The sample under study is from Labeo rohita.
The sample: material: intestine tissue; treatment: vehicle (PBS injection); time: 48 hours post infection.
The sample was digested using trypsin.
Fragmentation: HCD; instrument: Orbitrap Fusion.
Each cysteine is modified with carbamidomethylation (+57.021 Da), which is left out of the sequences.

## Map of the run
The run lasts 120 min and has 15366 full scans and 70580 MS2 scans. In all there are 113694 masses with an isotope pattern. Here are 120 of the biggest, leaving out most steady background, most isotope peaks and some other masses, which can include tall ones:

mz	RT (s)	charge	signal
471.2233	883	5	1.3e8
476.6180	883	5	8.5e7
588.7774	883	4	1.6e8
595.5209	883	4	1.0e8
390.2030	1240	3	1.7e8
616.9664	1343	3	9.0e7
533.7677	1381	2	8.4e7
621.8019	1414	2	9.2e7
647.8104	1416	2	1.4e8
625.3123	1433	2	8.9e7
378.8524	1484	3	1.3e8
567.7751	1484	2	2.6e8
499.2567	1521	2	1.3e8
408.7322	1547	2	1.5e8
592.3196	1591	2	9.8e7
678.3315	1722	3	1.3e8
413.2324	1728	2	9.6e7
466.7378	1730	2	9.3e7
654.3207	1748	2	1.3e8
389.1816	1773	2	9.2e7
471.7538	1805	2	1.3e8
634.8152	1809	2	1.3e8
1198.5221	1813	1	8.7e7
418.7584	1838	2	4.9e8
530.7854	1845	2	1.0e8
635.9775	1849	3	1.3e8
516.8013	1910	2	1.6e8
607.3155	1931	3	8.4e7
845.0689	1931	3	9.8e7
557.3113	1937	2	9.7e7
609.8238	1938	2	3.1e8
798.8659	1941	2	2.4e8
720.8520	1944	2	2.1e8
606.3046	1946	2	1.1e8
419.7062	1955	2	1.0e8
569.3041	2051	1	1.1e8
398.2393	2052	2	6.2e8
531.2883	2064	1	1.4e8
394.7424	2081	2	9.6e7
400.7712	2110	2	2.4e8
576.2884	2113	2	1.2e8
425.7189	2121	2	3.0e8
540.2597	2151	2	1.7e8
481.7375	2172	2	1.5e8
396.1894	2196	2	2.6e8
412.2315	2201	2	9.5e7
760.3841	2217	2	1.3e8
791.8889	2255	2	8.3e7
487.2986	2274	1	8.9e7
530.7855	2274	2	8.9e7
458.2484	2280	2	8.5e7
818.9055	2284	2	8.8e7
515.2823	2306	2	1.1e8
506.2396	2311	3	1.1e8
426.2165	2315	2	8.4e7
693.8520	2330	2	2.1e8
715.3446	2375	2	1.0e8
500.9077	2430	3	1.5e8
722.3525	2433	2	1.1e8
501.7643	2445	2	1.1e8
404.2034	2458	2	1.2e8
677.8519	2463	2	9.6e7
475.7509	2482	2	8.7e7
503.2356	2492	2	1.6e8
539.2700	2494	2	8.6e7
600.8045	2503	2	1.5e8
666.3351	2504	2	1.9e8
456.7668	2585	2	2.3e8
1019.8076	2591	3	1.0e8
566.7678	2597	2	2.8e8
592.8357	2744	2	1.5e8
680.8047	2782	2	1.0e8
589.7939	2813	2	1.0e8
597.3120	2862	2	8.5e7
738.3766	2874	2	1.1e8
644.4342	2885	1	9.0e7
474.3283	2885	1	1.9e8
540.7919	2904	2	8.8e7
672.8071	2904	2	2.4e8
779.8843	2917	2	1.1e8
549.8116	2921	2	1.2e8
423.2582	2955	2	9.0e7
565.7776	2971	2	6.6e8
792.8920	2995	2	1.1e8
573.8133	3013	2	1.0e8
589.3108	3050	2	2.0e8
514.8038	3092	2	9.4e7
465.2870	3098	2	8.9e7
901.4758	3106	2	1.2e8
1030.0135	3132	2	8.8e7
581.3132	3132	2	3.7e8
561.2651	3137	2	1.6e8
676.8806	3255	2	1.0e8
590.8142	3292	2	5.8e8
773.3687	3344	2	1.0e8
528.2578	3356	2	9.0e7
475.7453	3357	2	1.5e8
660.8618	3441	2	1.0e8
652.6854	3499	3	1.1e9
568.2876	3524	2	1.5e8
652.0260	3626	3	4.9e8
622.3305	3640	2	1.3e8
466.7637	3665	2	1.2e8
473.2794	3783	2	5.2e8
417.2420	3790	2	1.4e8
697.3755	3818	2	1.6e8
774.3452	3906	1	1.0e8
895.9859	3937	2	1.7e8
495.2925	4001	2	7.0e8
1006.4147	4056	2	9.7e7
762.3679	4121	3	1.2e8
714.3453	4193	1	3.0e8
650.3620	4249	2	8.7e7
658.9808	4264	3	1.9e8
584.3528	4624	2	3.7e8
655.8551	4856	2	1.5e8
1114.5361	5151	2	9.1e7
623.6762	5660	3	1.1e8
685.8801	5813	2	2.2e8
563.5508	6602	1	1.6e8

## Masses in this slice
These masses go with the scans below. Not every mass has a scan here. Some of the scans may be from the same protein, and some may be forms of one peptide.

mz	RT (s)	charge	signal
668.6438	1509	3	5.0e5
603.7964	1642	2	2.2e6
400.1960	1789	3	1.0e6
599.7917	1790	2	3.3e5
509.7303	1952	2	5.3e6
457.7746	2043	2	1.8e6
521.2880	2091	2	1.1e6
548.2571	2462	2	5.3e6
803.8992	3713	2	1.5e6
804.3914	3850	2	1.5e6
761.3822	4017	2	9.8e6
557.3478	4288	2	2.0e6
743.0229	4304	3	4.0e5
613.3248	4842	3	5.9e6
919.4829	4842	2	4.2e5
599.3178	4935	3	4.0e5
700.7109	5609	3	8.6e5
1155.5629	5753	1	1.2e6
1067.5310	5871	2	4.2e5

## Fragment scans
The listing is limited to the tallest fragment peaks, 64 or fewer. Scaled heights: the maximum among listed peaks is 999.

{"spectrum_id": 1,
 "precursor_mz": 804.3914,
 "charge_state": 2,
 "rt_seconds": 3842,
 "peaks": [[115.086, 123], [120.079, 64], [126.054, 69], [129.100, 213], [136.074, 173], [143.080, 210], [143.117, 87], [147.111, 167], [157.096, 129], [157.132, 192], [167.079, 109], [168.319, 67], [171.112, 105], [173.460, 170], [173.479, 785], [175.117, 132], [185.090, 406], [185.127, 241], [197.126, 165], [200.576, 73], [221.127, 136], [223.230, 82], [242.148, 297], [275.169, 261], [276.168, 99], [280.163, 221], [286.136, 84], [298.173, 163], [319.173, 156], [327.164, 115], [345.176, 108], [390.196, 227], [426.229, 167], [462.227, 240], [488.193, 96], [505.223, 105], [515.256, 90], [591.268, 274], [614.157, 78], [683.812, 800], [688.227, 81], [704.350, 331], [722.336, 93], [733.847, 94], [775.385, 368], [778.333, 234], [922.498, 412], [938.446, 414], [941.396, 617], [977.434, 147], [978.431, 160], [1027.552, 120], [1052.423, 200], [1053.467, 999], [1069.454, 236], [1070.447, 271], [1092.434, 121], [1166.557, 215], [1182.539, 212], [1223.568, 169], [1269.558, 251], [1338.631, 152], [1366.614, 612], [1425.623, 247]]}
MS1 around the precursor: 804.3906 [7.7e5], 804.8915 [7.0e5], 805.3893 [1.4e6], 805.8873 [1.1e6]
Fragment assignments: a2 = 115.086 | y1-18 = 129.100 | Imm-Y = 136.074 | b2 = 143.080 | y1 = 147.111 | b3 = 242.148 | y3 = 275.169 | PSI-18 internal = 280.163 | PSI internal = 298.173 | y4 = 390.196 | b5 = 426.229 | y5-17 = 488.193 | y5 = 505.223 | y12^2 = 683.812 | y7 = 778.333 | y8 = 941.396 | y9-17 = 1052.423 | y9 = 1069.454 | y10 = 1182.539 | y11 = 1269.558 | y12 = 1366.614
Possible sequences:
  AAVPSIQYCLDN(+0.98)GAK (prob. 0.99)

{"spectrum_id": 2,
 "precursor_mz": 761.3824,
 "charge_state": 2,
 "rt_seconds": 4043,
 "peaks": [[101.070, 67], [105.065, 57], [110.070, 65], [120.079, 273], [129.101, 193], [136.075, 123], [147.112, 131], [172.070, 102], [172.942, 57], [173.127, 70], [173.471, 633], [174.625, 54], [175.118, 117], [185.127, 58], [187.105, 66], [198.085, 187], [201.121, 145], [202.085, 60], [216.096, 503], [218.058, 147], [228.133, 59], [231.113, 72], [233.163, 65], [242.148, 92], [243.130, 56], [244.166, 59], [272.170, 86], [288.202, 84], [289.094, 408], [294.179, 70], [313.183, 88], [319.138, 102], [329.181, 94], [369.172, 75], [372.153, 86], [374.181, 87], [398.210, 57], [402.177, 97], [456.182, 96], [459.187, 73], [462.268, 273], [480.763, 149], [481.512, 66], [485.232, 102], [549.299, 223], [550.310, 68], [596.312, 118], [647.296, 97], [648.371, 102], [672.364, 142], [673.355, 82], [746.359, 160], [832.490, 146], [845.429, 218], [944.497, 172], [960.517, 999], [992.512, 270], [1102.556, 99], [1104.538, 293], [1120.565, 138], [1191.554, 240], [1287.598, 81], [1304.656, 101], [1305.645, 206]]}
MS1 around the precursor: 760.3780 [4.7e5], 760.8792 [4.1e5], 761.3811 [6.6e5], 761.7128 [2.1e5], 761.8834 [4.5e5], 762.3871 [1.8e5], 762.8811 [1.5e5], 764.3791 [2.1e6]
Fragment assignments: Imm-Q = 101.070 | Imm-F = 120.079 | y1-18 = 129.101 | y1 = 147.112 | b2 = 218.058 | b3 = 289.094 | y2 = 294.179 | ALQ internal = 313.183 | a4 = 374.181 | b4 = 402.177 | y4 = 462.268 | y5 = 549.299 | y6 = 648.371 | y8 = 832.490 | y9 = 992.512 | y10-18 = 1102.556 | y10 = 1120.565
Possible sequences:
  GCALQCAIVSPAFK (prob. 0.99)

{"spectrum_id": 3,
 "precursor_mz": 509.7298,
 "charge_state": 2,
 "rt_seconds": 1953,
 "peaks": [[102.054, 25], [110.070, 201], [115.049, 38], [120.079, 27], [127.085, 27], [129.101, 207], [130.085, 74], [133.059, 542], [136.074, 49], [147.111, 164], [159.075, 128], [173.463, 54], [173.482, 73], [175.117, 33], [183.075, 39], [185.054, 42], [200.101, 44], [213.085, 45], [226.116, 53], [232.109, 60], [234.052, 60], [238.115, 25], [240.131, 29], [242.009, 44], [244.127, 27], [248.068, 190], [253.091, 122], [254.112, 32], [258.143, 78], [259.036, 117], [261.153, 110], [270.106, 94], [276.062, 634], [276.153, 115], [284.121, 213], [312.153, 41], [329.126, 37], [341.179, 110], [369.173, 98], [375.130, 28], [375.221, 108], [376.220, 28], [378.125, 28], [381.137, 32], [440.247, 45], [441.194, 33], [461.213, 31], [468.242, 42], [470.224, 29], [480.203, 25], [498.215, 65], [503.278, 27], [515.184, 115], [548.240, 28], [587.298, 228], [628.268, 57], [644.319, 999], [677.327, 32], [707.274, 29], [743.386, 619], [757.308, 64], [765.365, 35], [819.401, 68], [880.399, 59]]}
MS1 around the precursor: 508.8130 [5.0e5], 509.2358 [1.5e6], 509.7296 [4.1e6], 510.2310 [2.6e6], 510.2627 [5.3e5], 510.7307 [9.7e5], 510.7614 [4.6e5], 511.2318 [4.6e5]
Fragment assignments: Imm-E = 102.054 | y1-18 = 129.101 | y1-17 = 130.085 | y1 = 147.111 | PD internal = 213.085 | a2 = 248.068 | y2-18 = 258.143 | GPD internal = 270.106 | b2 = 276.062 | y2 = 276.153 | PDV internal = 312.153 | VGPD internal = 369.173 | b3 = 375.130 | y3 = 375.221 | PDVE internal = 441.194 | y5 = 587.298 | y6 = 644.319 | y7 = 743.386
Possible sequences:
  DCVGPDVEK (prob. 0.99)
Likely co-fragmented peptide: HDFDLENK, 2+, precursor 509.24. Ions: b2 = 253.091 | y2 = 261.153 | y4 = 503.278 | b4 = 515.184 | b5 = 628.268 | b6 = 757.308 | y6 = 765.365 | y7 = 880.399

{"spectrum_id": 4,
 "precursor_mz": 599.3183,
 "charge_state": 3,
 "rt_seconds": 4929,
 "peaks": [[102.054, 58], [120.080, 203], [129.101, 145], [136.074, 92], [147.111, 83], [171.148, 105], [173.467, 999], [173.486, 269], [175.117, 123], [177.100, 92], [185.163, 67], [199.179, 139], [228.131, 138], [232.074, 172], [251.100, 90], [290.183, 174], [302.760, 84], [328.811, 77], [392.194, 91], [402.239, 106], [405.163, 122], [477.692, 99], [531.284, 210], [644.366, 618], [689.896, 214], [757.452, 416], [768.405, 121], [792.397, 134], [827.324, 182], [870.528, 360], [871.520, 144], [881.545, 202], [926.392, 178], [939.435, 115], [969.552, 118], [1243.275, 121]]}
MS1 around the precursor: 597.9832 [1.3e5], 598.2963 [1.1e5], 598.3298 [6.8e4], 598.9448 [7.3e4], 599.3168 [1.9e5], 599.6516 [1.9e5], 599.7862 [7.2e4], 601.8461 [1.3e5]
Fragment assignments: Imm-E = 102.054 | y1 = 175.117 | b2 = 232.074 | y3 = 402.239 | y4 = 531.284 | y5 = 644.366 | y13^2 = 689.896 | y6 = 757.452 | b9 = 827.324 | y7 = 870.528 | b10 = 926.392
Possible sequences:
  ACADPPAGSVILLENLR (prob. 0.99)

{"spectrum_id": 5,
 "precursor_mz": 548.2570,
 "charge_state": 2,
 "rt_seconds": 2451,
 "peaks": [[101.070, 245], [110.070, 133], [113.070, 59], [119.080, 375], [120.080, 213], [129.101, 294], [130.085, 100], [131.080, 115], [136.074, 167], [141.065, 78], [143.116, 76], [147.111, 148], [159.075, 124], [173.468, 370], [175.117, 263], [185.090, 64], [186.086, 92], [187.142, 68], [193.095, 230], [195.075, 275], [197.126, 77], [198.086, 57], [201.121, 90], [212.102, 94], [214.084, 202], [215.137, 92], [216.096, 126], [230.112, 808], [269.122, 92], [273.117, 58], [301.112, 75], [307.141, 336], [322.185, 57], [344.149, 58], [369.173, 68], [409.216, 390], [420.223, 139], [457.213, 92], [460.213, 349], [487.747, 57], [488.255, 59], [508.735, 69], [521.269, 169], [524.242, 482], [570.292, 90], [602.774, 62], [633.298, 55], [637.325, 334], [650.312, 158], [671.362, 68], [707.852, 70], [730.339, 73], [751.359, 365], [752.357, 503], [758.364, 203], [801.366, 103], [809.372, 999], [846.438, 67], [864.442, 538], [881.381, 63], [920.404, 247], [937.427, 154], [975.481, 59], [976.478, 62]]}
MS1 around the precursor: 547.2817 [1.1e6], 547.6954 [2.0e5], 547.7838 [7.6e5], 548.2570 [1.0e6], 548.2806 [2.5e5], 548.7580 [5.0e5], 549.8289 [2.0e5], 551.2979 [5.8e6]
Fragment assignments: Imm-Q = 101.070 | Imm-F = 120.080 | a2 = 131.080 | b2-18 = 141.065 | b2 = 159.075 | y1 = 175.117 | b3-18 = 269.122 | SQG internal = 273.117 | QGD internal = 301.112 | y2 = 322.185 | y3 = 409.216 | y8-18^2 = 460.213 | y4 = 524.242 | y5 = 637.325 | y6 = 752.357 | y7 = 809.372 | y8-17 = 920.404 | y8 = 937.427
Possible sequences:
  ASQGDIDSFR (prob. 0.99)
Likely co-fragmented peptide: TQLTETLCK, 2+, precursor 547.28. Ions: y1 = 147.111 | b2 = 230.112 | y2 = 307.141 | y3 = 420.223 | y4 = 521.269 | y5 = 650.312 | y6 = 751.359 | y7 = 864.442

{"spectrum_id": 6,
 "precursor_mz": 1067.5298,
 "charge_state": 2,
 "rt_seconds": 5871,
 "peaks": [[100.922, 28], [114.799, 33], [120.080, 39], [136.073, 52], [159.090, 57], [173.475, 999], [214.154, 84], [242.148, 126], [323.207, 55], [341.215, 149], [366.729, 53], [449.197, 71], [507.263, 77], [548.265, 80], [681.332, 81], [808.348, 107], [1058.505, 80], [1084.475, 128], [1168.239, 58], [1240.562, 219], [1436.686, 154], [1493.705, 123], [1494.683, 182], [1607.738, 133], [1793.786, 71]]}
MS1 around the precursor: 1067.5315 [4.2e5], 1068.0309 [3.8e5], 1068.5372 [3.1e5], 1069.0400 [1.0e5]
Fragment assignments: Imm-F = 120.080 | Imm-W = 159.090 | a2 = 214.154 | b2 = 242.148 | b3-18 = 323.207 | b3 = 341.215 | y4 = 507.263 | b6-17 = 681.332 | prec-18^2 = 1058.505 | y8 = 1084.475 | y10 = 1240.562 | y12 = 1436.686 | y13 = 1493.705 | y14 = 1607.738
Possible sequences:
  QIVWNGPVGVFEWDNFAR (prob. 0.90)

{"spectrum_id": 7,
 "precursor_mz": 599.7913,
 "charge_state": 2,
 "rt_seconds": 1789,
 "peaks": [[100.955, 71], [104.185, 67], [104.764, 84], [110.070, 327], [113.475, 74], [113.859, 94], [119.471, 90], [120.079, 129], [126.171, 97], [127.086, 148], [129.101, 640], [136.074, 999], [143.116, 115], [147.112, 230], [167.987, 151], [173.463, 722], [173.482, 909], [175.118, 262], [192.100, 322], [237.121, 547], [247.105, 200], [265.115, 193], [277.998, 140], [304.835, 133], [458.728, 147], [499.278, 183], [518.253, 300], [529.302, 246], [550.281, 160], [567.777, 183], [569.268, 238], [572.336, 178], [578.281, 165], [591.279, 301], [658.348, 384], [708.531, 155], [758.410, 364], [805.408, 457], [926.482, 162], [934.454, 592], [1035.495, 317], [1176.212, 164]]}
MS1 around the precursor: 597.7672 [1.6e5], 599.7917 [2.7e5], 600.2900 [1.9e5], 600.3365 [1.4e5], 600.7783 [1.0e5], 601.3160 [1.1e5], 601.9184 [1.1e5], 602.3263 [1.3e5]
Fragment assignments: Imm-F = 120.079 | y1-18 = 129.101 | Imm-Y = 136.074 | y1 = 147.112 | a2 = 237.121 | b2-18 = 247.105 | b2 = 265.115 | y7-18^2 = 458.728 | y8^2 = 518.253 | y4 = 529.302 | prec-17^2 = 591.279 | y5 = 658.348 | y6 = 805.408 | y7 = 934.454 | y8 = 1035.495
Possible sequences:
  YTEFEERPK (prob. 0.99)

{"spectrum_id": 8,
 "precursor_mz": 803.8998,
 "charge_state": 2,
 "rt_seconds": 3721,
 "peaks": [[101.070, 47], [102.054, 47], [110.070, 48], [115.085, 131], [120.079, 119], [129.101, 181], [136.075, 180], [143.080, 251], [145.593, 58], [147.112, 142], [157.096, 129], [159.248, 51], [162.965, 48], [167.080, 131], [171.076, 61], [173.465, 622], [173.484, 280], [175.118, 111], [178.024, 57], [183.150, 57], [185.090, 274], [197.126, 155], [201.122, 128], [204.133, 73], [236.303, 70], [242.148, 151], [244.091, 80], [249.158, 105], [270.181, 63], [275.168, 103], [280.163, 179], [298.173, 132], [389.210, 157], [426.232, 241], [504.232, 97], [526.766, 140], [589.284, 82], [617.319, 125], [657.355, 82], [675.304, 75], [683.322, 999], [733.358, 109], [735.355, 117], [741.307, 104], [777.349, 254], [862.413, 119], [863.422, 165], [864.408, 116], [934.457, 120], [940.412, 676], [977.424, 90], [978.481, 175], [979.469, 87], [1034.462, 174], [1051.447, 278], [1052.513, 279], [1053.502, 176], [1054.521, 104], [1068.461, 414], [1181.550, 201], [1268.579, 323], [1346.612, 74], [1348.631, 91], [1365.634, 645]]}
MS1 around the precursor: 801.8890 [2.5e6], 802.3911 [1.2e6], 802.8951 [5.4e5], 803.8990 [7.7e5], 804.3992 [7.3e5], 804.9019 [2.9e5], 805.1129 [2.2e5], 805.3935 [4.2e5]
Compared with scan 1, this peptide measures about 0.98 Da lighter. Recurring here: scan 1's b2, b3, b5, y1 and y3. Moved by the same mass: scan 1's y4 to 389.210, y5 to 504.232, y7 to 777.349, y8 to 940.412, y9 to 1068.461.
Fragment assignments: Imm-Q = 101.070 | a2 = 115.085 | y1-18 = 129.101 | Imm-Y = 136.075 | b2 = 143.080 | y1 = 147.112 | PS-28 internal = 157.096 | PS-18 internal = 167.080 | PS internal = 185.090 | VP internal = 197.126 | y2-17 = 201.122 | b3 = 242.148 | y3 = 275.168 | PSI-18 internal = 280.163 | PSI internal = 298.173 | y4 = 389.210 | b5 = 426.232 | y5 = 504.232 | y6 = 617.319 | y12^2 = 683.322 | y7 = 777.349 | y8 = 940.412 | y9-17 = 1051.447 | y9 = 1068.461 | y10 = 1181.550 | y11 = 1268.579 | y12 = 1365.634
Possible sequences:
  AAVPSIQYCLDNGAK (prob. 0.99)

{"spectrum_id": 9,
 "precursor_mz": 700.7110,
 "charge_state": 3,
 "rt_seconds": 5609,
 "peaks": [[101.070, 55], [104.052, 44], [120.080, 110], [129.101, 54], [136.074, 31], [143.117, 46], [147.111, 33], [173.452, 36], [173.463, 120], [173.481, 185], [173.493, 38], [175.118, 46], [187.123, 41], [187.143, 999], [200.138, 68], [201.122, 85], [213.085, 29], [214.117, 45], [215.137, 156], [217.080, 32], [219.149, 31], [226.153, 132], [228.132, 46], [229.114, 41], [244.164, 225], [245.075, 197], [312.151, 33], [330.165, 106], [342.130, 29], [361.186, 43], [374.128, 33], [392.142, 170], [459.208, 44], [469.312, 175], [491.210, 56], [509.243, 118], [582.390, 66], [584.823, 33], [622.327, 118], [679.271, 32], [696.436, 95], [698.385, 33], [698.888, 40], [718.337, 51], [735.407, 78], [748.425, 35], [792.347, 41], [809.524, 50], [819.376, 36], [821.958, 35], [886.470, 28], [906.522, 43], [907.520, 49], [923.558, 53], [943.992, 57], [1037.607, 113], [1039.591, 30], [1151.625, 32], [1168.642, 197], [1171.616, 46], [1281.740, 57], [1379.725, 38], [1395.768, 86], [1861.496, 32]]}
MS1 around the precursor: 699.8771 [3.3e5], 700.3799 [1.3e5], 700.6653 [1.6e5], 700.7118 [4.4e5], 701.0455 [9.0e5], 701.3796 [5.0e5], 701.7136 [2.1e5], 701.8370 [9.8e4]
Fragment assignments: Imm-M = 104.052 | Imm-F = 120.080 | y1-18 = 129.101 | y1 = 147.111 | a2 = 187.143 | NI-28 internal = 200.138 | VN internal = 214.117 | b2 = 215.137 | DE-28 internal = 217.080 | y2-18 = 226.153 | NI internal = 228.132 | y2 = 244.164 | DE internal = 245.075 | b3-18 = 312.151 | b3 = 330.165 | FVN internal = 361.186 | DEF internal = 392.142 | b4 = 459.208 | y4 = 469.312 | DEFV internal = 491.210 | y5 = 582.390 | y10^2 = 584.823 | y6 = 696.436 | y12^2 = 698.385 | y12^2 13C = 698.888 | y7 = 809.524 | b7 = 819.376 | y8-17 = 906.522 | y8-17 13C = 907.520 | y8 = 923.558 | y9 = 1037.607 | y10-17 = 1151.625 | y10 = 1168.642 | y11 = 1281.740 | y12 = 1395.768
Possible sequences:
  TLDEFVNIMNNLNLPKPK (prob. 0.99)

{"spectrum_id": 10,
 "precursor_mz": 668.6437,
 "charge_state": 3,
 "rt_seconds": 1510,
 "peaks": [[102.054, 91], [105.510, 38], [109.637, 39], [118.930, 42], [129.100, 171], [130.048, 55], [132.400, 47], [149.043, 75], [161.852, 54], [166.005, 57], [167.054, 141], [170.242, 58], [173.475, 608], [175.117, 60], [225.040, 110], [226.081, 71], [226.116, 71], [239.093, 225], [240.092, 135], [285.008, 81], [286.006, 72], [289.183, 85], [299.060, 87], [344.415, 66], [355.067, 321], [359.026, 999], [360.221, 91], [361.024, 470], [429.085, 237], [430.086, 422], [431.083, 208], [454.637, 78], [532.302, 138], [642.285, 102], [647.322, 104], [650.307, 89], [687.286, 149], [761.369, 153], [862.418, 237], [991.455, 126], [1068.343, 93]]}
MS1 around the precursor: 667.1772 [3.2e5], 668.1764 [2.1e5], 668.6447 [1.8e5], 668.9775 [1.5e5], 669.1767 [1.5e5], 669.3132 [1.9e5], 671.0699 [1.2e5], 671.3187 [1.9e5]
Fragment assignments: a1 = 102.054 | y1-18 = 129.100 | b2-18 = 226.081 | y3 = 289.183 | y4 = 360.221 | y6 = 532.302 | y7 = 647.322 | y14-18^2 = 650.307 | b6 = 687.286 | y8 = 761.369 | y9 = 862.418 | y10 = 991.455
Possible sequences:
  ENKEDAPAGTETNDTAAAAK (prob. 0.90)

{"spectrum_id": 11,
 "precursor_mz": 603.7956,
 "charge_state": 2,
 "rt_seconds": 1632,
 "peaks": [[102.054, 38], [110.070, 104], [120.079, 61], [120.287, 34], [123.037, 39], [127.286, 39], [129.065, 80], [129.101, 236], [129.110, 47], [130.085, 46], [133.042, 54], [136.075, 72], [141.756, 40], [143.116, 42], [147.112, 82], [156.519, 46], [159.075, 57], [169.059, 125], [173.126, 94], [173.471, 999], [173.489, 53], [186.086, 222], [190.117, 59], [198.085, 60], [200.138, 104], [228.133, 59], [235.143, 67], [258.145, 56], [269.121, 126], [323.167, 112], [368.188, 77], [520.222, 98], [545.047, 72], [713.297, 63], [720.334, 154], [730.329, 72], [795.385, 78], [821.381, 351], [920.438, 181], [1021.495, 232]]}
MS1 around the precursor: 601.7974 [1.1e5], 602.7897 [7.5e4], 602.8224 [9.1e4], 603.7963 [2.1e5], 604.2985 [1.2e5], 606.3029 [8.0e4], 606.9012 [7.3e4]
Fragment assignments: Imm-E = 102.054 | y1-18 = 129.101 | y1-17 = 130.085 | y1 = 147.112 | b2-17 = 169.059 | b2 = 186.086 | y2-18 = 258.145 | b3-18 = 269.121 | b4-18 = 368.188 | y4 = 520.222 | y6 = 720.334 | y7 = 821.381 | y9 = 1021.495
Possible sequences:
  GQTVTTVDEEK (prob. 0.99)

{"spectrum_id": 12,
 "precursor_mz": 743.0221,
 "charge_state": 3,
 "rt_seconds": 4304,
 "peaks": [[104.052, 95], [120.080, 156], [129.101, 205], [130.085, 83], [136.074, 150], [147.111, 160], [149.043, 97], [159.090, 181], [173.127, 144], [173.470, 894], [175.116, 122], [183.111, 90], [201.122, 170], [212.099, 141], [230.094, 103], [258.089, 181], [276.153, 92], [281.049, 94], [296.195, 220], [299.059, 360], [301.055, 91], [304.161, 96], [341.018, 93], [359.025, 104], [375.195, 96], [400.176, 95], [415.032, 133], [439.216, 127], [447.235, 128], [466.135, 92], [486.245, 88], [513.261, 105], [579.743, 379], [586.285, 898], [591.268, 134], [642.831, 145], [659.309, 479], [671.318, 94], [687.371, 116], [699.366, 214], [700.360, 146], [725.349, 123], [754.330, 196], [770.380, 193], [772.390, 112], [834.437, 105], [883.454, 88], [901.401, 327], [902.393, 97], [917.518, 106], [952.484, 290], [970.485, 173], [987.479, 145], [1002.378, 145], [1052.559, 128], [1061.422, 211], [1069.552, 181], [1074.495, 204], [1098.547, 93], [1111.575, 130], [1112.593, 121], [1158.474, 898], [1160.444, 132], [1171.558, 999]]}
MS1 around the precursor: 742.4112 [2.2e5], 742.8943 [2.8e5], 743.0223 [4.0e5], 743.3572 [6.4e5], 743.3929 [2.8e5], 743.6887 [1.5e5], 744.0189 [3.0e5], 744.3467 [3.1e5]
Fragment assignments: Imm-F = 120.080 | Imm-Y = 136.074 | y1 = 175.116 | y2 = 304.161 | y3 = 375.195 | y9^2 = 579.743 | y5 = 591.268 | b6 = 671.318 | y6 = 754.330 | b7 = 770.380 | b8 = 883.454 | y7 = 901.401 | b9-18 = 952.484 | b9 = 970.485 | b10-17 = 1052.559 | y8 = 1061.422 | b10 = 1069.552 | y9 = 1158.474
Possible sequences:
  KPVADCVISVPCFYTDAER (prob. 0.99)

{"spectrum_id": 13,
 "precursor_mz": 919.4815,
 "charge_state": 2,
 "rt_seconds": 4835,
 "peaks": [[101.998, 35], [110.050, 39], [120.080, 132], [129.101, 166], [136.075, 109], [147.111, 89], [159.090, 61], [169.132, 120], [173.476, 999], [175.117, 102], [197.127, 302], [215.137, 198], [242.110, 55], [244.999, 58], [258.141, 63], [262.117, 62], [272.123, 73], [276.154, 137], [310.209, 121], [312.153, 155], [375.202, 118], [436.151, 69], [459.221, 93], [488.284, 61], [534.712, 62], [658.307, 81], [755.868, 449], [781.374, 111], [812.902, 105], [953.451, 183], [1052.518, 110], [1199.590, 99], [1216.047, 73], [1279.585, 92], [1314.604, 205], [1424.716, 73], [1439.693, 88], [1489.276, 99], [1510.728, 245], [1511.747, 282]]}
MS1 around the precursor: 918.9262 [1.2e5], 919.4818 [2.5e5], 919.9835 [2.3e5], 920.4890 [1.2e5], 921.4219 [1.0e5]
Fragment assignments: Imm-F = 120.080 | y1-18 = 129.101 | y1 = 147.111 | b2-18 = 197.127 | b2 = 215.137 | y2-18 = 258.141 | y2 = 276.154 | b3-18 = 310.209 | PVD internal = 312.153 | PVDF internal = 459.221 | y13^2 = 755.868 | y6 = 781.374 | y8 = 953.451 | y9 = 1052.518 | y10 = 1199.590 | y11 = 1314.604 | y13 = 1510.728
Possible sequences:
  ITLPVDFVTADKFDEK (prob. 0.99)

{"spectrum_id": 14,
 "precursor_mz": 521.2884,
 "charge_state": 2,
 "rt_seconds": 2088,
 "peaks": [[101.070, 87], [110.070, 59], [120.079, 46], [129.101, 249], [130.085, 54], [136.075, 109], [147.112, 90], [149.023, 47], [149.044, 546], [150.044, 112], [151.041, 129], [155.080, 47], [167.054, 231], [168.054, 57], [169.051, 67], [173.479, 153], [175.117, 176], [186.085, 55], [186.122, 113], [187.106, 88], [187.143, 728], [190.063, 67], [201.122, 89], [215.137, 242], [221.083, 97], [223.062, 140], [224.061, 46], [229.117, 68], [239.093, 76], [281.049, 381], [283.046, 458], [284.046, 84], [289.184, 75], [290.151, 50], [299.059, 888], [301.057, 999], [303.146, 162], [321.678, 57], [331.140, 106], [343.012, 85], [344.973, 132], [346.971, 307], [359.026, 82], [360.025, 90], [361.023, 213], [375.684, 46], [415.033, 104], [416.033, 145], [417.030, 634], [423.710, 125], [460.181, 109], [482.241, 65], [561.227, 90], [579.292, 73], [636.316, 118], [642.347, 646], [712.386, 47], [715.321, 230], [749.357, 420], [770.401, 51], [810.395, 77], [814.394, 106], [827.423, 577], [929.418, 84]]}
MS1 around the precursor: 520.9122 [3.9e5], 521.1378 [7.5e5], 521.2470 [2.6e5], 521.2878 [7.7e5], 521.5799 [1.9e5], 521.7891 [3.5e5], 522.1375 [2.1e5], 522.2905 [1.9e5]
Fragment assignments: Imm-Q = 101.070 | y1 = 175.117 | a2 = 187.143 | b2 = 215.137 | y5^2 = 321.678 | y5 = 642.347 | y6 = 770.401 | y7-17 = 810.395 | y7 = 827.423
Possible sequences:
  TLGQPIQER (prob. 0.99)

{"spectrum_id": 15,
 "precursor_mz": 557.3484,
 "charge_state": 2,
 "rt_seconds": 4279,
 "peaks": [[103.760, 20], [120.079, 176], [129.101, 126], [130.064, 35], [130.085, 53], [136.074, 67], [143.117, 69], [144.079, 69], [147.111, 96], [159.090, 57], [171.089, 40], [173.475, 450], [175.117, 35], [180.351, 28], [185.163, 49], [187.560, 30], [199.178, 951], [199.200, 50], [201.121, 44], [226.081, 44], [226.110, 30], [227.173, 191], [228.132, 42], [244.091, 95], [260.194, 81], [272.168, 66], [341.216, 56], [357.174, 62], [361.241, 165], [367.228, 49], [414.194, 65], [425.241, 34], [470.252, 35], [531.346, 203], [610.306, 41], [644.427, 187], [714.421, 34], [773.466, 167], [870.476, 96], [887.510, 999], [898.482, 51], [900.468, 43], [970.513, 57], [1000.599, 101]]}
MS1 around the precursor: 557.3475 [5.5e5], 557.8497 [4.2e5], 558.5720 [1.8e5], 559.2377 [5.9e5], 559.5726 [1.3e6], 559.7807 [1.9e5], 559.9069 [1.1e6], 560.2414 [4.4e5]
Fragment assignments: y1-18 = 129.101 | y1-17 = 130.085 | y1 = 147.111 | a2 = 199.178 | NE-18 internal = 226.081 | b2 = 227.173 | IN internal = 228.132 | NE internal = 244.091 | y2 = 260.194 | b3 = 341.216 | INE internal = 357.174 | y3 = 361.241 | NELG internal = 414.194 | b4 = 470.252 | y5 = 531.346 | y6 = 644.427 | y7 = 773.466 | y8-17 = 870.476 | y8 = 887.510 | y9 = 1000.599
Possible sequences:
  LINELGLTLK (prob. 0.99)

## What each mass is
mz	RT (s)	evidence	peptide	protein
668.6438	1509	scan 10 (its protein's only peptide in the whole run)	ENKEDAPAGTETNDTAAAAK	Brain acid soluble 1-like protein (A0ABQ8MYA0) (rests on one peptide)
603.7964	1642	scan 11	GQTVTTVDEEK	Persulfide dioxygenase ETHE1, mitochondrial (A0A498LA32)
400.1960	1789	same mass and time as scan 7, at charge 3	YTEFEERPK	Heat shock 70 kDa 4-like protein (A0A498NTF6)
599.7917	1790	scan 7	YTEFEERPK	Heat shock 70 kDa 4-like protein (A0A498NTF6)
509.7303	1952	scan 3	DCVGPDVEK	Phosphoglycerate kinase (A0A498LZY5)
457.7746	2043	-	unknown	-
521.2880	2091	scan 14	TLGQPIQER	Heat shock 70 kDa 4-like protein (A0A498NTF6)
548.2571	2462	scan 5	ASQGDIDSFR	Phosphoglycerate kinase (A0A498LZY5)
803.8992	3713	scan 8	AAVPSIQYCLDNGAK	Phosphoglycerate kinase (A0A498LZY5)
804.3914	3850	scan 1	AAVPSIQYCLDN(+0.98)GAK	Phosphoglycerate kinase (A0A498LZY5)
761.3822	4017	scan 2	GCALQCAIVSPAFK	Heat shock 70 kDa 4-like protein (A0A498NTF6)
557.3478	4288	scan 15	LINELGLTLK	Persulfide dioxygenase ETHE1, mitochondrial (A0A498LA32)
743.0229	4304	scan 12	KPVADCVISVPCFYTDAER	Heat shock 70 kDa 4-like protein (A0A498NTF6)
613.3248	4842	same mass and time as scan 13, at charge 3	ITLPVDFVTADKFDEK	Phosphoglycerate kinase (A0A498LZY5)
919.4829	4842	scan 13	ITLPVDFVTADKFDEK	Phosphoglycerate kinase (A0A498LZY5)
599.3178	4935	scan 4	ACADPPAGSVILLENLR	Phosphoglycerate kinase (A0A498LZY5)
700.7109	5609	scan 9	TLDEFVNIMNNLNLPKPK	Persulfide dioxygenase ETHE1, mitochondrial (A0A498LA32)
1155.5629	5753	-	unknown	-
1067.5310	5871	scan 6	QIVWNGPVGVFEWDNFAR	Phosphoglycerate kinase (A0A498LZY5)

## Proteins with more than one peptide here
- Scans 1, 3, 4, 5, 6, 8 and 13: 6 peptides of Phosphoglycerate kinase (ROHU_030517, A0A498LZY5). These scans cover residues 42-56, 98-123, 142-151, 280-295 and 333-350 of its 417 residues.
- Scans 2, 7, 12 and 14: 4 peptides of Heat shock 70 kDa 4-like protein (ROHU_014420, A0A498NTF6). These scans cover residues 135-153, 375-388 and 683-700 of its 841 residues.
- Scans 9, 11 and 15: 3 peptides of Persulfide dioxygenase ETHE1, mitochondrial (ROHU_012747, A0A498LA32). These scans cover residues 96-105, 231-241 and 250-267 of its 284 residues.